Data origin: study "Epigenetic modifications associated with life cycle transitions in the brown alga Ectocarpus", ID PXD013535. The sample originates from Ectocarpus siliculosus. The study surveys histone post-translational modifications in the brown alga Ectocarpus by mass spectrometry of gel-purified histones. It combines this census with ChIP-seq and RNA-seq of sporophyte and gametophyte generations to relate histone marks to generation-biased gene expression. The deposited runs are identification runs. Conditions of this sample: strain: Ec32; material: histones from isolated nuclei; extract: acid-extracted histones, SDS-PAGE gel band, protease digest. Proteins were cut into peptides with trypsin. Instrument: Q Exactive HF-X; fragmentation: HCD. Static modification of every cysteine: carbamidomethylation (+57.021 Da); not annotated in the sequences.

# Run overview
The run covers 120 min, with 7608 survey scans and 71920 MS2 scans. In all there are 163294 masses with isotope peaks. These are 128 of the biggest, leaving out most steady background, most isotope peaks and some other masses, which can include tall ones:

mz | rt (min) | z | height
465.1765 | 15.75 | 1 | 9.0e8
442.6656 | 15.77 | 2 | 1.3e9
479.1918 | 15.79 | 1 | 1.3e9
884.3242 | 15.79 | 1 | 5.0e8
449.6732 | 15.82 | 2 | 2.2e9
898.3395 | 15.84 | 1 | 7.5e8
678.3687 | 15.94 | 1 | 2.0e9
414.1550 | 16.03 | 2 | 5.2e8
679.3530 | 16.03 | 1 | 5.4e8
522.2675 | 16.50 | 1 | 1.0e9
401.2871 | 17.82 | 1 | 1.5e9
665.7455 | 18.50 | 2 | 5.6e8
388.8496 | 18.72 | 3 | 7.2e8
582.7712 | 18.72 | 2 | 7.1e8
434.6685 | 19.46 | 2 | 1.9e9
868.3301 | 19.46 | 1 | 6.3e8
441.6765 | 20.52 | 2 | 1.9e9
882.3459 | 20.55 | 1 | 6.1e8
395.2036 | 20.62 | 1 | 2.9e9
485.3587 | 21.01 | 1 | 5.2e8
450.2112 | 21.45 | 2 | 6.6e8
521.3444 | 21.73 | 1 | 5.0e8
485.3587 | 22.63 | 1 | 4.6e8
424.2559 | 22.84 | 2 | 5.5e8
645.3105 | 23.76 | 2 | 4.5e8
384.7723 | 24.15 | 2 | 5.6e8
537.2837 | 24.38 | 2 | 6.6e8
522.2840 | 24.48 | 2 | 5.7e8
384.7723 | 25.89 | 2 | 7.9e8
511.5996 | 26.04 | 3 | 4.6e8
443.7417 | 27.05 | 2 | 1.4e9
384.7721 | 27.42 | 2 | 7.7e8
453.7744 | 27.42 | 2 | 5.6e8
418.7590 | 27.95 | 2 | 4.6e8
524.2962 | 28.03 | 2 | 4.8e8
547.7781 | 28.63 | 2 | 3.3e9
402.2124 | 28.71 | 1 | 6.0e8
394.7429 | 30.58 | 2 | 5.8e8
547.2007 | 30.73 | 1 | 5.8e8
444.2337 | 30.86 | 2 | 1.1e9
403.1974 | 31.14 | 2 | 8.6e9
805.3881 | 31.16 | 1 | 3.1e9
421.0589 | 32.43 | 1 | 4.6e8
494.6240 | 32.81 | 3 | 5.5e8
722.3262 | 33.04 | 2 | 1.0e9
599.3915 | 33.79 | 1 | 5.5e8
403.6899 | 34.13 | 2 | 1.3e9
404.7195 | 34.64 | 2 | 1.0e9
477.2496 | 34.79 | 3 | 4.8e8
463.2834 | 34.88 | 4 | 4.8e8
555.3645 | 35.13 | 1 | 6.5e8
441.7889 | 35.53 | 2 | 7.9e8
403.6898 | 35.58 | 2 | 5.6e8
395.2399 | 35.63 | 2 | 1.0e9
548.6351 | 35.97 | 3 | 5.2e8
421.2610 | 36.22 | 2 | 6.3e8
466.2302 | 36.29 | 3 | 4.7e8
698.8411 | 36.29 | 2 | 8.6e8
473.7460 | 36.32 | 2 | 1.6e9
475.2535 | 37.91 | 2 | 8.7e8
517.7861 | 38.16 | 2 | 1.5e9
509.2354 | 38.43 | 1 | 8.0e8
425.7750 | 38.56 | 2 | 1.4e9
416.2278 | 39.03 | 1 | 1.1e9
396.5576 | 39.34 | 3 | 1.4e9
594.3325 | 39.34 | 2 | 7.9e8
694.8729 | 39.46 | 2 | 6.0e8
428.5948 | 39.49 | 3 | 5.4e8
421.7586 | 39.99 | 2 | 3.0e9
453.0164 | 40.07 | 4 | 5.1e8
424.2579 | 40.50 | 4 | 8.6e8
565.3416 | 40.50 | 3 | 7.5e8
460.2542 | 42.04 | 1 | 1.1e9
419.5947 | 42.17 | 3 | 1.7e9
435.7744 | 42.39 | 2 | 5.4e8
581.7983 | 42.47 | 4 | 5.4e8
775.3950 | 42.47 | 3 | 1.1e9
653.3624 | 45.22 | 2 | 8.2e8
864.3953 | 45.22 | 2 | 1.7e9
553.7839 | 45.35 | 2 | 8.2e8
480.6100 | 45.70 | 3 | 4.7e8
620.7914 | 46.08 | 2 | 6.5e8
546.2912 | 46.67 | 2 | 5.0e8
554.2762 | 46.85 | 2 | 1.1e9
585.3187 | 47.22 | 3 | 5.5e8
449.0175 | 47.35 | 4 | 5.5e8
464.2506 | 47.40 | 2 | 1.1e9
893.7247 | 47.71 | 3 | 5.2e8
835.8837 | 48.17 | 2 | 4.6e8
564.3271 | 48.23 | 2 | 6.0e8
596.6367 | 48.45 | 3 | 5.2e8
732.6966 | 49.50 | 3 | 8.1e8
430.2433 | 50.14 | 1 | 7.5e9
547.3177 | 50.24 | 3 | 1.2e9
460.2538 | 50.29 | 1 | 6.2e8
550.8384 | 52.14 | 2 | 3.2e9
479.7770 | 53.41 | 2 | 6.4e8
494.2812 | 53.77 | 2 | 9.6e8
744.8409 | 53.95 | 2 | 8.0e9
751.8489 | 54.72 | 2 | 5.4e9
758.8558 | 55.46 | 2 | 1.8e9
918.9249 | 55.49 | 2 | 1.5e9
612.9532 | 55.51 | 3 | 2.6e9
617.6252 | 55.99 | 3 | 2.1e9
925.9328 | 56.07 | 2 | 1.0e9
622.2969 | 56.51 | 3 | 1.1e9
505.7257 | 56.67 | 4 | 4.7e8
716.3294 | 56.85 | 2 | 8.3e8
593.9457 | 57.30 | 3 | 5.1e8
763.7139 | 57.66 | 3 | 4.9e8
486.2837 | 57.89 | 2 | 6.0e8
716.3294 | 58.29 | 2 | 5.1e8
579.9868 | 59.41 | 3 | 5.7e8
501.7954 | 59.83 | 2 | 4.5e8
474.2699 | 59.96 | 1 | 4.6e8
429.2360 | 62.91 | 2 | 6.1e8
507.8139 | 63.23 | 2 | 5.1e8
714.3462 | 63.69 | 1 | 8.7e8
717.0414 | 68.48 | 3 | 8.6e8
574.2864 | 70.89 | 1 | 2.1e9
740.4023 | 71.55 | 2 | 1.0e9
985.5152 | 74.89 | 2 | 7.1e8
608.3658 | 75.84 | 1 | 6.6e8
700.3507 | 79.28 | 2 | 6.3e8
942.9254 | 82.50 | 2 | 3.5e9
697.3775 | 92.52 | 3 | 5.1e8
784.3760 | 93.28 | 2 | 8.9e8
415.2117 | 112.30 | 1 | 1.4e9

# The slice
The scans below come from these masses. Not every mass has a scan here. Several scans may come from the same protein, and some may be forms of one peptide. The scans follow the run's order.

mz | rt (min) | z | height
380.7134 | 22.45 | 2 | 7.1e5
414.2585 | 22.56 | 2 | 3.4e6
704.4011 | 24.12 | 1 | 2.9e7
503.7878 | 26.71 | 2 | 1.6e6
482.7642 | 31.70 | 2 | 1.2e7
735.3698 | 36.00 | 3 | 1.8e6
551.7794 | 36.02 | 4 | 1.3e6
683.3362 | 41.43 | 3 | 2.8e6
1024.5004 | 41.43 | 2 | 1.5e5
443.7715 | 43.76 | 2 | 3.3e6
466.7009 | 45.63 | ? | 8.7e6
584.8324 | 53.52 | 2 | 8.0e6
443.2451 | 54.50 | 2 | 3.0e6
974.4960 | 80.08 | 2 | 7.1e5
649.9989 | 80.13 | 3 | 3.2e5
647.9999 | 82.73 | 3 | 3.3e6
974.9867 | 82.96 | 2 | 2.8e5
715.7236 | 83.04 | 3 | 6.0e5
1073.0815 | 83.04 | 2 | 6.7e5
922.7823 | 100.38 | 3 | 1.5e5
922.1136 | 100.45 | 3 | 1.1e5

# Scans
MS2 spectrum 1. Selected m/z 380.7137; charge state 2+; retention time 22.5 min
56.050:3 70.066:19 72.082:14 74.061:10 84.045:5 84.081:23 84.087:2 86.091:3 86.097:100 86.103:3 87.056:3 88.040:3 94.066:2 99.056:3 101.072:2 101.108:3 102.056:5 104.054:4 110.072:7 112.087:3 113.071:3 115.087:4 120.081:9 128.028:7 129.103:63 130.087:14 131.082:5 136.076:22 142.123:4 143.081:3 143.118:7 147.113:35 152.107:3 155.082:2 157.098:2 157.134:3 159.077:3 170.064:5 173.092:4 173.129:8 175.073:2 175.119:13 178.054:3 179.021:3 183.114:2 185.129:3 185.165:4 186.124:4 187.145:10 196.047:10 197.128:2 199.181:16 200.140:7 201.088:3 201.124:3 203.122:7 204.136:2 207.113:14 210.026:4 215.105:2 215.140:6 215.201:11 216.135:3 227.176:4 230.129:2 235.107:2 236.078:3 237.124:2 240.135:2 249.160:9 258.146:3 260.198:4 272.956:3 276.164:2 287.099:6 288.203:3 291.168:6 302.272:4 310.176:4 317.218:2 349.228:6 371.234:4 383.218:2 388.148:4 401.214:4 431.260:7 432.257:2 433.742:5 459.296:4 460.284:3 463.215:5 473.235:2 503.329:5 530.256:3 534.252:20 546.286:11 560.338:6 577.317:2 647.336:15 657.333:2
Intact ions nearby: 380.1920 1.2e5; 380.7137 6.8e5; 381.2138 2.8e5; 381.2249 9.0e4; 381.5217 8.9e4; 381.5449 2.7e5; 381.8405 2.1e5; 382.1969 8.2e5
Ranked matches: {"LTDNGIK": 0.98}
Source protein: biotin carboxylase (ACC, D7G4Z4)
What each peak is: 86.097 is imm. L/I; 129.103 is y1-H2O; 147.113 is y1; 84.081 is imm. K-NH3; 647.336 is y6; 130.087 is y1-NH3; 546.286 is y5; 187.145 is a2; 74.061 is imm. T; 431.260 is y4; 287.099 is internal-DNG; 215.140 is b2; 388.148 is internal-TDNG; 260.198 is y2; 216.135 is y4^2+; 88.040 is imm. D; 101.108 is imm. K; 87.056 is imm. N; 197.128 is b2-H2O; 317.218 is y3

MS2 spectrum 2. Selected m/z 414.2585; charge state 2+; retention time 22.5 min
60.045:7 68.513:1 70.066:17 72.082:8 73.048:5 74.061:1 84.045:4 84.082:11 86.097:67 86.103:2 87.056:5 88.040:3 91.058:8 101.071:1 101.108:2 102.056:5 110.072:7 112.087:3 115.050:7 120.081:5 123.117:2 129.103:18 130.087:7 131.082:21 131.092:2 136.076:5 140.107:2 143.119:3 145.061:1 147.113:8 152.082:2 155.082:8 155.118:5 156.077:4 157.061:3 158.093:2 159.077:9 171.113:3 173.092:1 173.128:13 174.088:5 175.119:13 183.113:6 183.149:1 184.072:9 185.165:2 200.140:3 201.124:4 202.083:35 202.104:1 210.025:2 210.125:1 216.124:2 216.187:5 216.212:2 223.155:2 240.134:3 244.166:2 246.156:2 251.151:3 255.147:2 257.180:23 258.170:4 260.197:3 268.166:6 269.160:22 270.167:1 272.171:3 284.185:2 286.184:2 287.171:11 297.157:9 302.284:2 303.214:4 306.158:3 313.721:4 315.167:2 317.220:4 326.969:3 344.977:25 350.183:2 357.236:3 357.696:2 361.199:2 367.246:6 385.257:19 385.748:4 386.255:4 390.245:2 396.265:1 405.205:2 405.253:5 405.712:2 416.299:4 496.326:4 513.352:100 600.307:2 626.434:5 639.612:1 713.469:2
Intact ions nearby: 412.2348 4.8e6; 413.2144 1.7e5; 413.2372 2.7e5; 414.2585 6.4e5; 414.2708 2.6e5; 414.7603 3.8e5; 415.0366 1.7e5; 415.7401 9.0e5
Ranked matches: {"GGSLPIRK": 0.95}
Source protein: biotin carboxylase (ACC, D7G4Z4)
What each peak is: 513.352 is y4; 86.097 is imm. L/I; 202.083 is b3; 257.180 is y4^2+; 129.103 is y1-H2O; 70.066 is imm. P; 173.128 is internal-SL-CO; 287.171 is a4; 84.082 is imm. K-NH3; 184.072 is b3-H2O; 297.157 is b4-H2O; 147.113 is y1; 130.087 is y1-NH3; 115.050 is b2; 60.045 is imm. S; 367.246 is internal-PIR; 183.113 is internal-SL-H2O; 626.434 is y5; 87.056 is a2; 405.253 is precursor-H2O^2+; 174.088 is a3; 313.721 is y5^2+; 385.748 is y7^2+; 201.124 is internal-SL; 416.299 is y3; 496.326 is y4-NH3; 303.214 is y2; 357.236 is y6^2+; 112.087 is imm. R-NH3; 315.167 is b4; 713.469 is y6; 131.092 is y1-NH3 M+1; 101.108 is imm. K; 145.061 is internal-GS

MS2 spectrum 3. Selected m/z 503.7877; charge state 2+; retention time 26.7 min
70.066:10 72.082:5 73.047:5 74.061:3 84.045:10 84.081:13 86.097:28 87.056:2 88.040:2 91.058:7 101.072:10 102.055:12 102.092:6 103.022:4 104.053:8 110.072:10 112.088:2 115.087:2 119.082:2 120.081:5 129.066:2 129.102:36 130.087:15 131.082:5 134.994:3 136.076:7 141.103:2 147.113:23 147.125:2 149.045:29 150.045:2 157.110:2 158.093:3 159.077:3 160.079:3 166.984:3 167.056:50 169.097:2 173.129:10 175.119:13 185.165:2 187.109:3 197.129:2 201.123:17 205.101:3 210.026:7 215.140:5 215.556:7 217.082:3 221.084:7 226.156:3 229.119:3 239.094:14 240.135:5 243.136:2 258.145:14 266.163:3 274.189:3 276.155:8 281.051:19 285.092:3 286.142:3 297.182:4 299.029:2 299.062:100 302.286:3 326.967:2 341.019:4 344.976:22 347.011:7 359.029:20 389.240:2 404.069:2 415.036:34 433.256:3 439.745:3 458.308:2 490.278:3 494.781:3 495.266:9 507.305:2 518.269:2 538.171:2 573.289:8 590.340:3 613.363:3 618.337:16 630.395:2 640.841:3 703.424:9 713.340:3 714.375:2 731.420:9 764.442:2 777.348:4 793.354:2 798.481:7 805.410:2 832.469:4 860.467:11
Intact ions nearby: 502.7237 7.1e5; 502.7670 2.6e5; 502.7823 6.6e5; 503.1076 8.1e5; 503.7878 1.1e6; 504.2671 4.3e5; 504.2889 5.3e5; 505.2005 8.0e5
Ranked matches: {"RYLGQLEK": 0.95}
Source protein: biotin carboxylase (ACC, D7G4Z4)
What each peak is: 129.102 is y1-H2O; 86.097 is imm. L/I; 147.113 is y1; 618.337 is b5; 130.087 is y1-NH3; 258.145 is y2-H2O; 84.081 is imm. K-NH3; 102.055 is imm. E; 860.467 is b7; 101.072 is imm. Q; 84.045 is imm. E-H2O; 731.420 is b6; 703.424 is a6; 276.155 is y2; 136.076 is imm. Y; 832.469 is a7; 494.781 is precursor-H2O^2+; 590.340 is a5; 490.278 is b4; 433.256 is b3; 112.088 is imm. R-NH3; 389.240 is y3

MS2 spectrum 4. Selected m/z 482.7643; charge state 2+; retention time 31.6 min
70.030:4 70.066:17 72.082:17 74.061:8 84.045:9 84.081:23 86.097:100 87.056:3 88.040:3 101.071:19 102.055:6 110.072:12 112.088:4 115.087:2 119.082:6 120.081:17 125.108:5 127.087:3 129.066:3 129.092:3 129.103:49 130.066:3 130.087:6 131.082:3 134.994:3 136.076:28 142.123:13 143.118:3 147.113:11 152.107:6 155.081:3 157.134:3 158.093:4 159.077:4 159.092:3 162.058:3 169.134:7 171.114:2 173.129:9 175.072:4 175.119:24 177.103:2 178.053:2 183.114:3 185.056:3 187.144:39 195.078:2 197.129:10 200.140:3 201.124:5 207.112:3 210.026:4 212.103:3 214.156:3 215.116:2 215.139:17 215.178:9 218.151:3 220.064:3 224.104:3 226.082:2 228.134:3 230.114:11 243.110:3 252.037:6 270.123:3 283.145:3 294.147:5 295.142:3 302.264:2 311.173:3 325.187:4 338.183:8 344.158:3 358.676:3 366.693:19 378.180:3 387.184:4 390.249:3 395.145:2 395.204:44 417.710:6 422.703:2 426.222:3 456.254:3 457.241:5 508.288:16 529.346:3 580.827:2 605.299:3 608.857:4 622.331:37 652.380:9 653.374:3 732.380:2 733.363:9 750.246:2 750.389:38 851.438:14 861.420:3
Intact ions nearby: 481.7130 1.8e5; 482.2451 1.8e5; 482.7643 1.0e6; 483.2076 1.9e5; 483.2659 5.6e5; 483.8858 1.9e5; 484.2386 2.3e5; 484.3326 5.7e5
Ranked matches: {"LTQNIGYR": 0.99}
Source protein: biotin carboxylase (ACC, D7G4Z4)
What each peak is: 86.097 is imm. L/I; 395.204 is y3; 187.144 is a2; 750.389 is y6; 622.331 is y5; 136.076 is imm. Y; 175.119 is y1; 101.071 is imm. Q; 215.139 is b2; 508.288 is y4; 851.438 is y7; 230.114 is internal-TQ; 197.129 is b2-H2O; 84.045 is imm. Q-NH3; 733.363 is y6-NH3; 74.061 is imm. T; 338.183 is y2; 417.710 is y7-NH3^2+; 457.241 is b4; 325.187 is b3-H2O; 158.093 is y1-NH3; 112.088 is imm. R-NH3; 426.222 is y7^2+; 344.158 is internal-TQN; 243.110 is internal-QN; 87.056 is imm. N; 200.140 is internal-NI-CO; 212.103 is internal-TQ-H2O; 605.299 is y5-NH3; 143.118 is internal-IG-CO; 228.134 is internal-NI; 378.180 is y3-NH3; 171.114 is internal-IG; 215.116 is internal-QN-CO

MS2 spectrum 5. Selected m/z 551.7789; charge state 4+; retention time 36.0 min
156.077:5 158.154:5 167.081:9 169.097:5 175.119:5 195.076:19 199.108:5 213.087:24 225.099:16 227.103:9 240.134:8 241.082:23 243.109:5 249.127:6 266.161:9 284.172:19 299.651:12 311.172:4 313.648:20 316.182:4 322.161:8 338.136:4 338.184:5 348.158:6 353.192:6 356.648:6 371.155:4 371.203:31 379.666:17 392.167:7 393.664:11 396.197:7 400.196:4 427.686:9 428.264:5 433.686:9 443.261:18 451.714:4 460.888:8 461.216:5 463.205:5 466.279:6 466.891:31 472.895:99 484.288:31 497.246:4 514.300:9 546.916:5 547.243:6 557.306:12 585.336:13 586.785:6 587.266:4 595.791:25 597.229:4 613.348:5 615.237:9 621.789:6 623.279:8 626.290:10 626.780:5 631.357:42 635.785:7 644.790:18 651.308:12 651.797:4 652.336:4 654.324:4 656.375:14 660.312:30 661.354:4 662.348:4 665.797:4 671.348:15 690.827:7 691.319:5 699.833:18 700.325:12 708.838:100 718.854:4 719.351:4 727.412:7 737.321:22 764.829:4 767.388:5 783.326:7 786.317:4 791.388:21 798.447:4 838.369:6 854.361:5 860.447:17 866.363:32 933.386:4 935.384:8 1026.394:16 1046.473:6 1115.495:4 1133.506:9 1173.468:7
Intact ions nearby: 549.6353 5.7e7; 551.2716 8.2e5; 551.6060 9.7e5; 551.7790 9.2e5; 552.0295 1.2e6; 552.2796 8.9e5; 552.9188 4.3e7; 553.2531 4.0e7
Ranked matches: {"RVTAENPDEGFKPTSGTIER": 0.85}
Source protein: biotin carboxylase (ACC, D7G4Z4)
What each peak is: 860.447 is y8; 671.348 is b6; 557.306 is b5; 175.119 is y1; 428.264 is b4; 767.388 is y14^2+; 719.351 is y13^2+ M+1; 718.854 is y13^2+; 654.324 is b6-NH3; 652.336 is y12-H2O^2+; 662.348 is y6

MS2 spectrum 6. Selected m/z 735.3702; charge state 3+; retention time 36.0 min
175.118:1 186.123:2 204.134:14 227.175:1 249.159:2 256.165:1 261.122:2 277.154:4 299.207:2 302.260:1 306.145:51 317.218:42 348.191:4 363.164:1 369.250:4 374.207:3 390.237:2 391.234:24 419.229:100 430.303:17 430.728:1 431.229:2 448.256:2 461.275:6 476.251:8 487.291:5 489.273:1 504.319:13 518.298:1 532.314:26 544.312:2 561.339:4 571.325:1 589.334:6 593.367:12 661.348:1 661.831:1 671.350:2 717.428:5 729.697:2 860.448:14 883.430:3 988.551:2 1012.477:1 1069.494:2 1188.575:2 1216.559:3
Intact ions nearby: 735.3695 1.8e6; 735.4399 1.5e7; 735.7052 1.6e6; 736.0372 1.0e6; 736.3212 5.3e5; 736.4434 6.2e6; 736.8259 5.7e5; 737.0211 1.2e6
The same neutral mass as scan 5, at another charge and at about the same time. The peaks in common include that scan's b6, y1 and y8.
Ranked matches: {"RVTAENPDEGFKPTSGTIER": 0.90}
Source protein: biotin carboxylase (ACC, D7G4Z4)
What each peak is: 860.448 is y8; 1216.559 is b11; 883.430 is b8; 671.350 is b6; 1069.494 is b10; 988.551 is y9; 1188.575 is a11; 729.697 is precursor-NH3^3+; 661.348 is y12^2+; 518.298 is y4; 1012.477 is b9; 175.118 is y1; 430.728 is y8^2+

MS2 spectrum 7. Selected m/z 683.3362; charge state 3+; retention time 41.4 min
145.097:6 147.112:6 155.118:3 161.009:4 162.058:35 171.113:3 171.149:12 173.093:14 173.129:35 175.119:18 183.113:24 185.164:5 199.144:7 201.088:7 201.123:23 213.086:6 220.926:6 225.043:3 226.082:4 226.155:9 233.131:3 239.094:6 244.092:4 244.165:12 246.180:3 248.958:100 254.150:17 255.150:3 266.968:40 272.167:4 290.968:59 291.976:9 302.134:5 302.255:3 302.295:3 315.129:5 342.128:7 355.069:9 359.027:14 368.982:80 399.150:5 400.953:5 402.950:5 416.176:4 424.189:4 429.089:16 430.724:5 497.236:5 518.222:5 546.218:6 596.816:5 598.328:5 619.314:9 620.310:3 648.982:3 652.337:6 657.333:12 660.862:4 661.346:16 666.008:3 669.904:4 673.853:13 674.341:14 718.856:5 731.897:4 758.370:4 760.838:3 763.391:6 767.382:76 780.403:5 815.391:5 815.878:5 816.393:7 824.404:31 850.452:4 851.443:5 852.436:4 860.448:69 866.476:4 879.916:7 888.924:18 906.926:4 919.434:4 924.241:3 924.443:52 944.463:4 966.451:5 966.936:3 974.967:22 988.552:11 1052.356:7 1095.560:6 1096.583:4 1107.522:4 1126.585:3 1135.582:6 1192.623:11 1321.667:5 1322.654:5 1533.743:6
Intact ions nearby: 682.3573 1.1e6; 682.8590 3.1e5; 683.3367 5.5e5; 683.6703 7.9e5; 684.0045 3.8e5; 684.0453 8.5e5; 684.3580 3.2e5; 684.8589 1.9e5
Against scan 5, this peptide measures about 156.10 Da lighter. The peaks in common include that scan's y1, y8, y13^2+ and y14^2+.
Ranked matches: {"VTAENPDEGFKPTSGTIER": 0.99}
Source protein: biotin carboxylase (ACC, D7G4Z4)
What each peak is: 767.382 is y14^2+; 860.448 is y8; 924.443 is y17^2+; 173.129 is a2; 824.404 is y15^2+; 183.113 is b2-H2O; 201.123 is b2; 974.967 is y18^2+; 888.924 is y16^2+; 175.119 is y1; 254.150 is b3-H2O; 661.346 is y12^2+; 173.093 is internal-TA; 244.165 is a3; 1192.623 is y11; 988.552 is y9; 226.155 is internal-KP; 879.916 is y16-H2O^2+; 201.088 is internal-AE; 342.128 is internal-PDE; 816.393 is b16^2+; 213.086 is internal-PD; 145.097 is internal-TA-CO; 1533.743 is y14; 763.391 is y7; 652.337 is y12-H2O^2+; 546.218 is internal-PDEGF; 596.816 is y11^2+; 718.856 is y13^2+; 1321.667 is y12; 302.134 is internal-TAE; 399.150 is internal-PDEG; 497.236 is b5-H2O; 315.129 is internal-AEN; 966.451 is y18-NH3^2+; 815.391 is y15-H2O^2+; 430.724 is y8^2+; 815.878 is y15-NH3^2+; 244.092 is internal-EN; 758.370 is y14-H2O^2+; 416.176 is internal-TAEN; 226.082 is internal-EN-H2O

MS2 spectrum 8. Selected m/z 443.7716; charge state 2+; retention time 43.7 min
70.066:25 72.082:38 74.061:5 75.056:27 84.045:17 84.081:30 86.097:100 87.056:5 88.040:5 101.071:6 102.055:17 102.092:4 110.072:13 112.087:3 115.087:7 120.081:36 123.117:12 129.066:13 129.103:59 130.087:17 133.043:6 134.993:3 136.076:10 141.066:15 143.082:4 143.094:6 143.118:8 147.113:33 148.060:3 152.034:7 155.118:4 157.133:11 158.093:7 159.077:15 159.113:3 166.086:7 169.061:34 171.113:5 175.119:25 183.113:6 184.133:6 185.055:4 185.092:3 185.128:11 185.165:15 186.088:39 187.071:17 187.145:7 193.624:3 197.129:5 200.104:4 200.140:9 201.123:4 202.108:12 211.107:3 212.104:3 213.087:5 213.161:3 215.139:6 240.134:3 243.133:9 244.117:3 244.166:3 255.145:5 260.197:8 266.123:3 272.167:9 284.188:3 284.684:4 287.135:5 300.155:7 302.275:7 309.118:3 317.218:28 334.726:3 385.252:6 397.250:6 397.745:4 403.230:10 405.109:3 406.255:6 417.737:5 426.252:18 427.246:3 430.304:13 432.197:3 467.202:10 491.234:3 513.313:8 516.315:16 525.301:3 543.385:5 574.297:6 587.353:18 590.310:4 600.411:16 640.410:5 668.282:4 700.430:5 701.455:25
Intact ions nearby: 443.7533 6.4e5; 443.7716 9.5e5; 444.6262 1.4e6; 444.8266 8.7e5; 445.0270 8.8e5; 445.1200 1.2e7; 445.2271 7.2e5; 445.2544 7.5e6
Ranked matches: {"GQTGLIGLK": 0.99}
Source protein: biotin carboxylase (ACC, D7G4Z4)
What each peak is: 86.097 is imm. L/I; 129.103 is y1-H2O; 186.088 is b2; 169.061 is b2-NH3; 147.113 is y1; 84.081 is imm. K-NH3; 317.218 is y3; 701.455 is y7; 84.045 is imm. Q-NH3; 130.087 is y1-NH3; 600.411 is y6; 430.304 is y4; 260.197 is y2; 158.093 is a2; 101.071 is imm. Q; 406.255 is y8-H2O^2+; 287.135 is b3; 543.385 is y5; 74.061 is imm. T

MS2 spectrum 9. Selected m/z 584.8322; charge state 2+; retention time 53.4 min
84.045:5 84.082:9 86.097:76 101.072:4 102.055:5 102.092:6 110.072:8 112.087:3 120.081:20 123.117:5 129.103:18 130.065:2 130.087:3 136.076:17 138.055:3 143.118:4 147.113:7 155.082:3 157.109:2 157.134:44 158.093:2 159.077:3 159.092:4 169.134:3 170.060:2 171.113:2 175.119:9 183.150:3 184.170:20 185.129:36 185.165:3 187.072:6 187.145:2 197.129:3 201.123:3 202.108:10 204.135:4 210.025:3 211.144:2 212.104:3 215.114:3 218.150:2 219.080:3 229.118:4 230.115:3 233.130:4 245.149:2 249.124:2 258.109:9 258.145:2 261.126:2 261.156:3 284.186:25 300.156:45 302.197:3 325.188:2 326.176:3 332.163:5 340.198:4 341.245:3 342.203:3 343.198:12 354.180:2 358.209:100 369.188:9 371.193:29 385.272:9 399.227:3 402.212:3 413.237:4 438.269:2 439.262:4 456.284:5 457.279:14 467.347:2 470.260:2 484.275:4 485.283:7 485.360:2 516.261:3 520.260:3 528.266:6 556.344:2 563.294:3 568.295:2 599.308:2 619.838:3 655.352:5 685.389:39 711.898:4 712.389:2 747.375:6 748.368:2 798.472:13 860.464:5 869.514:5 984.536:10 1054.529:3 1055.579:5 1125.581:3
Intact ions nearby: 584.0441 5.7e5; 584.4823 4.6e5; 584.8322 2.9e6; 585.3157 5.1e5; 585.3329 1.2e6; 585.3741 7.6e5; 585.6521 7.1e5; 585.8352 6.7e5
Ranked matches: {"LADAIVEVPGGK": 0.99}
Source protein: biotin carboxylase (ACC, D7G4Z4)
What each peak is: 358.209 is y4; 86.097 is imm. L/I; 300.156 is b3; 157.134 is a2; 685.389 is y7; 185.129 is b2; 371.193 is b4; 129.103 is y1-H2O; 457.279 is y5; 798.472 is y8; 343.198 is y7^2+; 984.536 is y10; 84.082 is imm. K-NH3; 258.109 is internal-ADA; 147.113 is y1; 187.072 is internal-AD; 102.055 is imm. E; 456.284 is a5; 1055.579 is y11; 869.514 is y9; 84.045 is imm. E-H2O; 229.118 is internal-VE; 340.198 is y4-H2O; 413.237 is internal-AIVE; 204.135 is y2; 484.275 is b5; 399.227 is internal-DAIV; 201.123 is internal-VE-CO; 261.156 is y3; 159.077 is internal-AD-CO; 130.087 is y1-NH3; 169.134 is internal-VP-CO; 212.104 is internal-PGG; 342.203 is internal-IVE; 155.082 is internal-PG; 197.129 is internal-VP; 712.389 is b7

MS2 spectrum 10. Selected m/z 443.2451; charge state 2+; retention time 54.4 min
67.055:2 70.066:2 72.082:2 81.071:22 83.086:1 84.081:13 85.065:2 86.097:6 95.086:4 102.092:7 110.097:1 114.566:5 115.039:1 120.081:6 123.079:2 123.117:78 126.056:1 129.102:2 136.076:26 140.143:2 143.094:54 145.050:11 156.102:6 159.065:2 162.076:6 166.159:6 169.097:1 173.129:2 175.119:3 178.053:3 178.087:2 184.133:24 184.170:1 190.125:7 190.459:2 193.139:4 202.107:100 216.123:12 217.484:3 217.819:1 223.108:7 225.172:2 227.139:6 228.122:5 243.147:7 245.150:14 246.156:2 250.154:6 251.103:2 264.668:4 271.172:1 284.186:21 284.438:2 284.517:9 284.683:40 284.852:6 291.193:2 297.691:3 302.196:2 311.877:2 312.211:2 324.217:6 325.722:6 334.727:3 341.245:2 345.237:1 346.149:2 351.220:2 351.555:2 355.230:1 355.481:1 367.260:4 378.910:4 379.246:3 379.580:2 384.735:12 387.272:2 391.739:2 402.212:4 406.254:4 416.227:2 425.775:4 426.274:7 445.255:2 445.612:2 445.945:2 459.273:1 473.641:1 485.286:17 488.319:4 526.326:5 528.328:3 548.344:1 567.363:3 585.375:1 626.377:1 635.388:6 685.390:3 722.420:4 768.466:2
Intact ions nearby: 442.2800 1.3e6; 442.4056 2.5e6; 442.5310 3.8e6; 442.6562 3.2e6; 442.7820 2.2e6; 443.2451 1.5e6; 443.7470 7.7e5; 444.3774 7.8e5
Ranked matches: {"YSFTVLR": 0.90}
Source protein: biotin carboxylase (ACC, D7G4Z4)
What each peak is: 136.076 is imm. Y; 223.108 is a2; 120.081 is imm. F; 635.388 is y5; 86.097 is imm. L/I; 488.319 is y4; 722.420 is y6; 175.119 is y1; 251.103 is b2; 387.272 is y3; 72.082 is imm. V

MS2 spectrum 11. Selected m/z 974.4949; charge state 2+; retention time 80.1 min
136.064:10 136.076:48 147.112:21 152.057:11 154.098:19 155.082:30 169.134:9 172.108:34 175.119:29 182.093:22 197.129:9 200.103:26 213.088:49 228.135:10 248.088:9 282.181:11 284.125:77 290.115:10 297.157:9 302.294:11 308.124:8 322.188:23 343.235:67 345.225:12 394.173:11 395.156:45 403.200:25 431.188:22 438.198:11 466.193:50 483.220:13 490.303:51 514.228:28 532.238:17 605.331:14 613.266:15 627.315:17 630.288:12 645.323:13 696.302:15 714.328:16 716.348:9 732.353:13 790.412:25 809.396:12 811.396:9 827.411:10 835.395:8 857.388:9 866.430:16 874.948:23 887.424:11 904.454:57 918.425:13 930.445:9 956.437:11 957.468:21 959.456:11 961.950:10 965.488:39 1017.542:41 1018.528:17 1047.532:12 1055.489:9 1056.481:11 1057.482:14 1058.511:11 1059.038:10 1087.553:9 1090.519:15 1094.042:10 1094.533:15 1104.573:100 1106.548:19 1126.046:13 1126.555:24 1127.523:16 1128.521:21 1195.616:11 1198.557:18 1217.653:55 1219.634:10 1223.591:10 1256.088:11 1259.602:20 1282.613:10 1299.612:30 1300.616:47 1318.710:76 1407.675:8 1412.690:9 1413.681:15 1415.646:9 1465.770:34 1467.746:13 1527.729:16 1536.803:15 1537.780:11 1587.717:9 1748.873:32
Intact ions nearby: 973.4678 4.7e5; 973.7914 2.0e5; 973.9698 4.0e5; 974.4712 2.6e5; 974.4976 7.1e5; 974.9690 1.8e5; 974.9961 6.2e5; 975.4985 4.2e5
Ranked matches: {"QAPDAFTLSINGQDFPVK": 0.99}
Source protein: biotin carboxylase (ACC, D7G4Z4)
What each peak is: 1104.573 is y10; 284.125 is internal-APD; 1318.710 is y12; 343.235 is y3; 904.454 is y8; 1217.653 is y11; 490.303 is y4; 466.193 is b5-NH3; 213.088 is internal-PD; 395.156 is b4-NH3; 1017.542 is y9; 965.488 is precursor-H2O^2+; 1465.770 is y13; 172.108 is a2; 1748.873 is y16; 200.103 is b2; 790.412 is y7; 874.948 is y16^2+; 182.093 is b2-H2O; 147.112 is y1; 532.238 is internal-PDAFT; 866.430 is y16-NH3^2+; 613.266 is b6-NH3; 1536.803 is y14; 605.331 is y5; 483.220 is b5; 645.323 is internal-PDAFTL; 630.288 is b6; 887.424 is y8-NH3; 394.173 is b4-H2O; 228.135 is internal-IN; 197.129 is internal-PV; 297.157 is b3; 169.134 is internal-PV-CO; 1087.553 is y10-NH3

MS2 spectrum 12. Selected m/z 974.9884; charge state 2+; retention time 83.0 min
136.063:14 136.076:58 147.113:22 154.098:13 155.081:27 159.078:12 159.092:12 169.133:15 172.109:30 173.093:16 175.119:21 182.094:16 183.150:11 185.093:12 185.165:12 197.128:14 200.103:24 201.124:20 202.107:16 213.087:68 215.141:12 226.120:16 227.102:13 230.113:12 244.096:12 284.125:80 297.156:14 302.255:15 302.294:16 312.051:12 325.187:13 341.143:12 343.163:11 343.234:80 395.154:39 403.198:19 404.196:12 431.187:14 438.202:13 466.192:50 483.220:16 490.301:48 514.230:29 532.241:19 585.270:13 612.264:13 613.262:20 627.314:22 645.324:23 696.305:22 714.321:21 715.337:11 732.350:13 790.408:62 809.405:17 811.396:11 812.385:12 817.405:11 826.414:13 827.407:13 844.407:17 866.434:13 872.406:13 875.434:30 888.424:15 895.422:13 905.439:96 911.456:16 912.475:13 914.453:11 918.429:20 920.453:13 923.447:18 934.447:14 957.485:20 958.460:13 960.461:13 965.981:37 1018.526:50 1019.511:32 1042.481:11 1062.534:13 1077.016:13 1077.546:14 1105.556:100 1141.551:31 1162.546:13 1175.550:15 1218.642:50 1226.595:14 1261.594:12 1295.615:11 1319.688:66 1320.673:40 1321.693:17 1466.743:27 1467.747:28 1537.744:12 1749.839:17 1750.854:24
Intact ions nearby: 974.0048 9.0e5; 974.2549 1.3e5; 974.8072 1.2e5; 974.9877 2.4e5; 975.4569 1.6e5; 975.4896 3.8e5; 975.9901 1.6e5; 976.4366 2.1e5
Compared with scan 11, this peptide measures about 0.99 Da heavier. The peaks in common include that scan's b2, b3, b5, y1, y3, y4 and y7. Shifted by that mass: scan 11's y8 to 905.439, y9 to 1018.526, y10 to 1105.556, y11 to 1218.642, y12 to 1319.688.
Ranked matches: {"QAPDAFTLSIN[Deamidated]GQDFPVK": 0.99}
Source protein: biotin carboxylase (ACC, D7G4Z4)
What each peak is: 1105.556 is y10; 905.439 is y8; 284.125 is internal-APD; 343.234 is y3; 213.087 is internal-PD; 1319.688 is y12; 790.408 is y7; 466.192 is b5-NH3; 1218.642 is y11; 1018.526 is y9; 490.301 is y4; 395.154 is b4-NH3; 965.981 is precursor-H2O^2+; 1141.551 is b11-H2O; 172.109 is a2; 875.434 is y16^2+; 1467.747 is y13 M+1; 1466.743 is y13; 200.103 is b2; 645.324 is internal-PDAFTL; 147.113 is y1; 714.321 is b7-NH3; 613.262 is b6-NH3; 201.124 is internal-LS; 532.241 is internal-PDAFT; 844.407 is b8; 182.094 is b2-H2O; 483.220 is b5; 169.133 is internal-PV-CO; 888.424 is y8-NH3; 197.128 is internal-PV; 297.156 is b3; 866.434 is y16-H2O^2+; 826.414 is b8-H2O; 827.407 is b8-NH3; 185.093 is internal-PD-CO; 215.141 is internal-TL

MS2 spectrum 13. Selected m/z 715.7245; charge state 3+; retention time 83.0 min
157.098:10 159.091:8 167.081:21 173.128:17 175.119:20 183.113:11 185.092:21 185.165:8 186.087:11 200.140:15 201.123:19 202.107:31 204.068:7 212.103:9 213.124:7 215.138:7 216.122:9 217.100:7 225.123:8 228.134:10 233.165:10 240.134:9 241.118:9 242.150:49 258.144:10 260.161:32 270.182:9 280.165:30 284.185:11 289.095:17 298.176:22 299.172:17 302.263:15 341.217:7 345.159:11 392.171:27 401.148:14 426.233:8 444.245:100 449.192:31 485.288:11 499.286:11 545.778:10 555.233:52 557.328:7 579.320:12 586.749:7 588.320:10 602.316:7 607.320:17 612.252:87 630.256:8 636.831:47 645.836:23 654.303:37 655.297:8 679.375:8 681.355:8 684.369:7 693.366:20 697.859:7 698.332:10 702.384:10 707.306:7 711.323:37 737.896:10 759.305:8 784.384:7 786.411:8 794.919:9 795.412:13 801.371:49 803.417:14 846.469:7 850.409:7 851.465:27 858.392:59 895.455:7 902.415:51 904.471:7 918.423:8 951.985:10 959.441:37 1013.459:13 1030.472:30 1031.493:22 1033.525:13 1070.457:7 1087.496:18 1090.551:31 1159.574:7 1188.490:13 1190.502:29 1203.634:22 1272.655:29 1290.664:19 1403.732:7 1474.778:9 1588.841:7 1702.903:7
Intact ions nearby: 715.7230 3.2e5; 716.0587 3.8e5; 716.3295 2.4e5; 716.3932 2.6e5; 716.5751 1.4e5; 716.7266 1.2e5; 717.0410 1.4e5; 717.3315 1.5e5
Ranked matches: {"LQVEHPVTEGLSLANLPSIQ": 0.99}
Source protein: biotin carboxylase (ACC, D7G4Z4)
What each peak is: 444.245 is y4; 242.150 is b2; 636.831 is b12-H2O^2+; 260.161 is y2; 1090.551 is b10; 280.165 is internal-PVT-H2O; 1272.655 is b12-H2O; 851.465 is b16^2+; 645.836 is b12^2+; 1203.634 is b11; 298.176 is internal-PVT; 693.366 is b13-H2O^2+; 1290.664 is b12; 607.320 is b5; 299.172 is internal-LAN; 1033.525 is b9; 579.320 is a5; 545.778 is b10^2+; 702.384 is b13^2+; 258.144 is internal-GLS; 737.896 is b14^2+; 794.919 is b15^2+; 240.134 is internal-GLS-H2O; 1474.778 is b14; 426.233 is y4-H2O; 786.411 is b7-NH3; 225.123 is b2-NH3; 1403.732 is b13; 602.316 is b11^2+; 904.471 is b8; 341.217 is b3; 557.328 is y5; 1588.841 is b15

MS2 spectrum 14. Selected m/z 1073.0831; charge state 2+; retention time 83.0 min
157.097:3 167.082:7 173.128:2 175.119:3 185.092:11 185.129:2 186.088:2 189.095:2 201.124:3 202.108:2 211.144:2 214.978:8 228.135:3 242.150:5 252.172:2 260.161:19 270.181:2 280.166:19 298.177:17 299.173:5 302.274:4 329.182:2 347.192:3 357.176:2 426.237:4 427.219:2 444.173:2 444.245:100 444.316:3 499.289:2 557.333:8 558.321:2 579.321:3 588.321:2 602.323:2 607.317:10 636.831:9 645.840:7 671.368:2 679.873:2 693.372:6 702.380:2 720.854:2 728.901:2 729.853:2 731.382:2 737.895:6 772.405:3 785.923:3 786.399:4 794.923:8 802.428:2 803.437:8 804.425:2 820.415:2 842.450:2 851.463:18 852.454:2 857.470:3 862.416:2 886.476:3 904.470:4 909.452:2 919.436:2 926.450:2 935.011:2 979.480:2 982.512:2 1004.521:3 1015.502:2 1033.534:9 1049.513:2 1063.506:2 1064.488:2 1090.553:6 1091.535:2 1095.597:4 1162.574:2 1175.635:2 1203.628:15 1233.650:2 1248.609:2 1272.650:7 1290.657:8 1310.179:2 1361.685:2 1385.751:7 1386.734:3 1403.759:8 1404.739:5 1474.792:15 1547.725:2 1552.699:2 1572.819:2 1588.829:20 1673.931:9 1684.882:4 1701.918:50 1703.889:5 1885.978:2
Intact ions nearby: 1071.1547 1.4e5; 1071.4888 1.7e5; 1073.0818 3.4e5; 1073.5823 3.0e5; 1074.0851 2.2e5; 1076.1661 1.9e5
Same neutral mass as scan 13, in a different charge state and at about the same time. The peaks in common include that scan's b14, b14^2+, b15, b15^2+, b16^2+, y2, y4 and y5.
Ranked matches: {"LQVEHPVTEGLSLANLPSIQ": 0.99}
Source protein: biotin carboxylase (ACC, D7G4Z4)
What each peak is: 444.245 is y4; 1701.918 is b16; 1588.829 is b15; 280.166 is internal-PVT-H2O; 260.161 is y2; 851.463 is b16^2+; 298.177 is internal-PVT; 1474.792 is b14; 1203.628 is b11; 185.092 is internal-PS; 607.317 is b5; 636.831 is b12-H2O^2+; 1673.931 is a16; 1033.534 is b9; 803.437 is b7; 1290.657 is b12; 1403.759 is b13; 557.333 is y5; 794.923 is b15^2+; 167.082 is internal-PS-H2O; 1272.650 is b12-H2O; 645.840 is b12^2+; 1385.751 is b13-H2O; 693.372 is b13-H2O^2+; 1090.553 is b10; 737.895 is b14^2+; 242.150 is b2; 299.173 is internal-LAN; 786.399 is b15-NH3^2+; 1095.597 is y11-NH3; 426.237 is y4-H2O; 1684.882 is b16-NH3; 579.321 is a5; 201.124 is internal-VT; 785.923 is b15-H2O^2+; 157.097 is internal-PS-CO; 228.135 is internal-QV; 347.192 is y3; 1386.734 is b13-NH3; 886.476 is b8-H2O; 842.450 is b16-H2O^2+; 1175.635 is a11; 671.368 is y6; 185.129 is internal-LA; 1885.978 is b18; 329.182 is y3-H2O; 357.176 is internal-QVE; 173.128 is internal-VT-CO; 602.323 is b11^2+; 427.219 is y4-NH3; 186.088 is internal-AN; 728.901 is b14-H2O^2+; 211.144 is internal-LP; 702.380 is b13^2+

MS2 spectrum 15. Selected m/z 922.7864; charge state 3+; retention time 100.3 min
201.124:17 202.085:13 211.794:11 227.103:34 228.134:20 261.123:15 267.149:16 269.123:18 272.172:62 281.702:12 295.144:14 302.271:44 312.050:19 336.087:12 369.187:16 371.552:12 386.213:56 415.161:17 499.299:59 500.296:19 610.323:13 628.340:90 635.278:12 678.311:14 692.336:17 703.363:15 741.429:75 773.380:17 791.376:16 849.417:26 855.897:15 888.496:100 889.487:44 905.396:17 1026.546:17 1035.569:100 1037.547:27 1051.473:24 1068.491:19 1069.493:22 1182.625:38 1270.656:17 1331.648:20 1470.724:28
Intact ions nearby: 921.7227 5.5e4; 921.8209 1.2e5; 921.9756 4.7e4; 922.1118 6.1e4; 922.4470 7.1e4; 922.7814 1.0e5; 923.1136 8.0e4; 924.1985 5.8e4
Ranked matches: {"GAGTVEYLYNPESNSFFFLELNPR via the M+2 peak": 0.85}
Source protein: biotin carboxylase (ACC, D7G4Z4)
What each peak is: 1035.569 is y8; 888.496 is y7; 628.340 is y5; 741.429 is y6; 272.172 is y2; 499.299 is y4; 386.213 is y3; 1182.625 is y9; 227.103 is internal-PE; 1470.724 is y12; 1051.473 is b10-NH3; 1069.493 is b10 M+1; 228.134 is internal-LN; 1068.491 is b10; 269.123 is b4-H2O; 773.380 is b8-H2O; 201.124 is internal-TV; 369.187 is y3-NH3; 791.376 is y13-H2O^2+; 267.149 is internal-FF-CO; 295.144 is internal-FF; 678.311 is b7; 610.323 is y5-H2O

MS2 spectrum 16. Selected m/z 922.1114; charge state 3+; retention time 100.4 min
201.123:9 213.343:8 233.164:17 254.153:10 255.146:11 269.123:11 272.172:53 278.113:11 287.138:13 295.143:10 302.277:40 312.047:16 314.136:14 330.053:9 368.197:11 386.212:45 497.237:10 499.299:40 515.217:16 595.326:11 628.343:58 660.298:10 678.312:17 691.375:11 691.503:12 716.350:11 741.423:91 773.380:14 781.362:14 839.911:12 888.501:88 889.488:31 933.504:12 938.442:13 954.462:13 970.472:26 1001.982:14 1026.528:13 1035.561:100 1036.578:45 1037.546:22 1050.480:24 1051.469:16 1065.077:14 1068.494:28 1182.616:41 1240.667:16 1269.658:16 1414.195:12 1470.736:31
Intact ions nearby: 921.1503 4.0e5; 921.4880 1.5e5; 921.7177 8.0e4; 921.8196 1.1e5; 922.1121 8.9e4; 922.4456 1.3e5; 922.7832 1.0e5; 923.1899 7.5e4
Ranked matches: {"GAGTVEYLYNPESNSFFFLELNPR": 0.99}
Source protein: biotin carboxylase (ACC, D7G4Z4)
What each peak is: 1035.561 is y8; 741.423 is y6; 888.501 is y7; 628.343 is y5; 272.172 is y2; 386.212 is y3; 1182.616 is y9; 499.299 is y4; 1470.736 is y12; 1068.494 is b10; 1050.480 is b10-H2O; 678.312 is b7; 1269.658 is y10; 1051.469 is b10-NH3; 773.380 is b8-H2O; 314.136 is internal-PES; 954.462 is b9; 287.138 is b4; 839.911 is y14-H2O^2+; 269.123 is b4-H2O; 255.146 is y2-NH3; 278.113 is internal-YN; 368.197 is b5-H2O; 295.143 is internal-FF; 497.237 is b6-H2O; 660.298 is b7-H2O; 201.123 is internal-TV

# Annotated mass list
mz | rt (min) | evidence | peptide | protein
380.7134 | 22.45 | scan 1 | LTDNGIK | ACC
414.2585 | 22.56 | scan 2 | GGSLPIRK | ACC
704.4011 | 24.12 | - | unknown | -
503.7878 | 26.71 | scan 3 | RYLGQLEK | ACC
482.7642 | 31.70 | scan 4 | LTQNIGYR | ACC
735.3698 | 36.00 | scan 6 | RVTAENPDEGFKPTSGTIER | ACC
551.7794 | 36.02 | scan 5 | RVTAENPDEGFKPTSGTIER | ACC
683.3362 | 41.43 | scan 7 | VTAENPDEGFKPTSGTIER | ACC
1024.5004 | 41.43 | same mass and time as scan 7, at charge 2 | VTAENPDEGFKPTSGTIER | ACC
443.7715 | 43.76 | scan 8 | GQTGLIGLK | ACC
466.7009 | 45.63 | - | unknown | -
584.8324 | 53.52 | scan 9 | LADAIVEVPGGK | ACC
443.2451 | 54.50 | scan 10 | YSFTVLR | ACC
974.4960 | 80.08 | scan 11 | QAPDAFTLSINGQDFPVK | ACC
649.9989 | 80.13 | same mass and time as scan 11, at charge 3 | QAPDAFTLSINGQDFPVK | ACC
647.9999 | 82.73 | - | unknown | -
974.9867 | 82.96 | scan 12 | QAPDAFTLSIN[Deamidated]GQDFPVK | ACC
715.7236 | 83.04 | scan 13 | LQVEHPVTEGLSLANLPSIQ | ACC
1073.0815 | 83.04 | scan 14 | LQVEHPVTEGLSLANLPSIQ | ACC
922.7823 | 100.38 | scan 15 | GAGTVEYLYNPESNSFFFLELNPR via the M+2 peak | ACC
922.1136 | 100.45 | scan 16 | GAGTVEYLYNPESNSFFFLELNPR | ACC

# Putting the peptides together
- Scans 1, 2, 3, 4, 5, 6, 7, 8, 9, 10, 11, 12, 13, 14, 15 and 16: 12 peptides of biotin carboxylase (ACC, D7G4Z4). These scans cover residues 69-76, 127-138, 178-184, 248-299, 347-366, 488-504 and 520-544 of its 798 residues.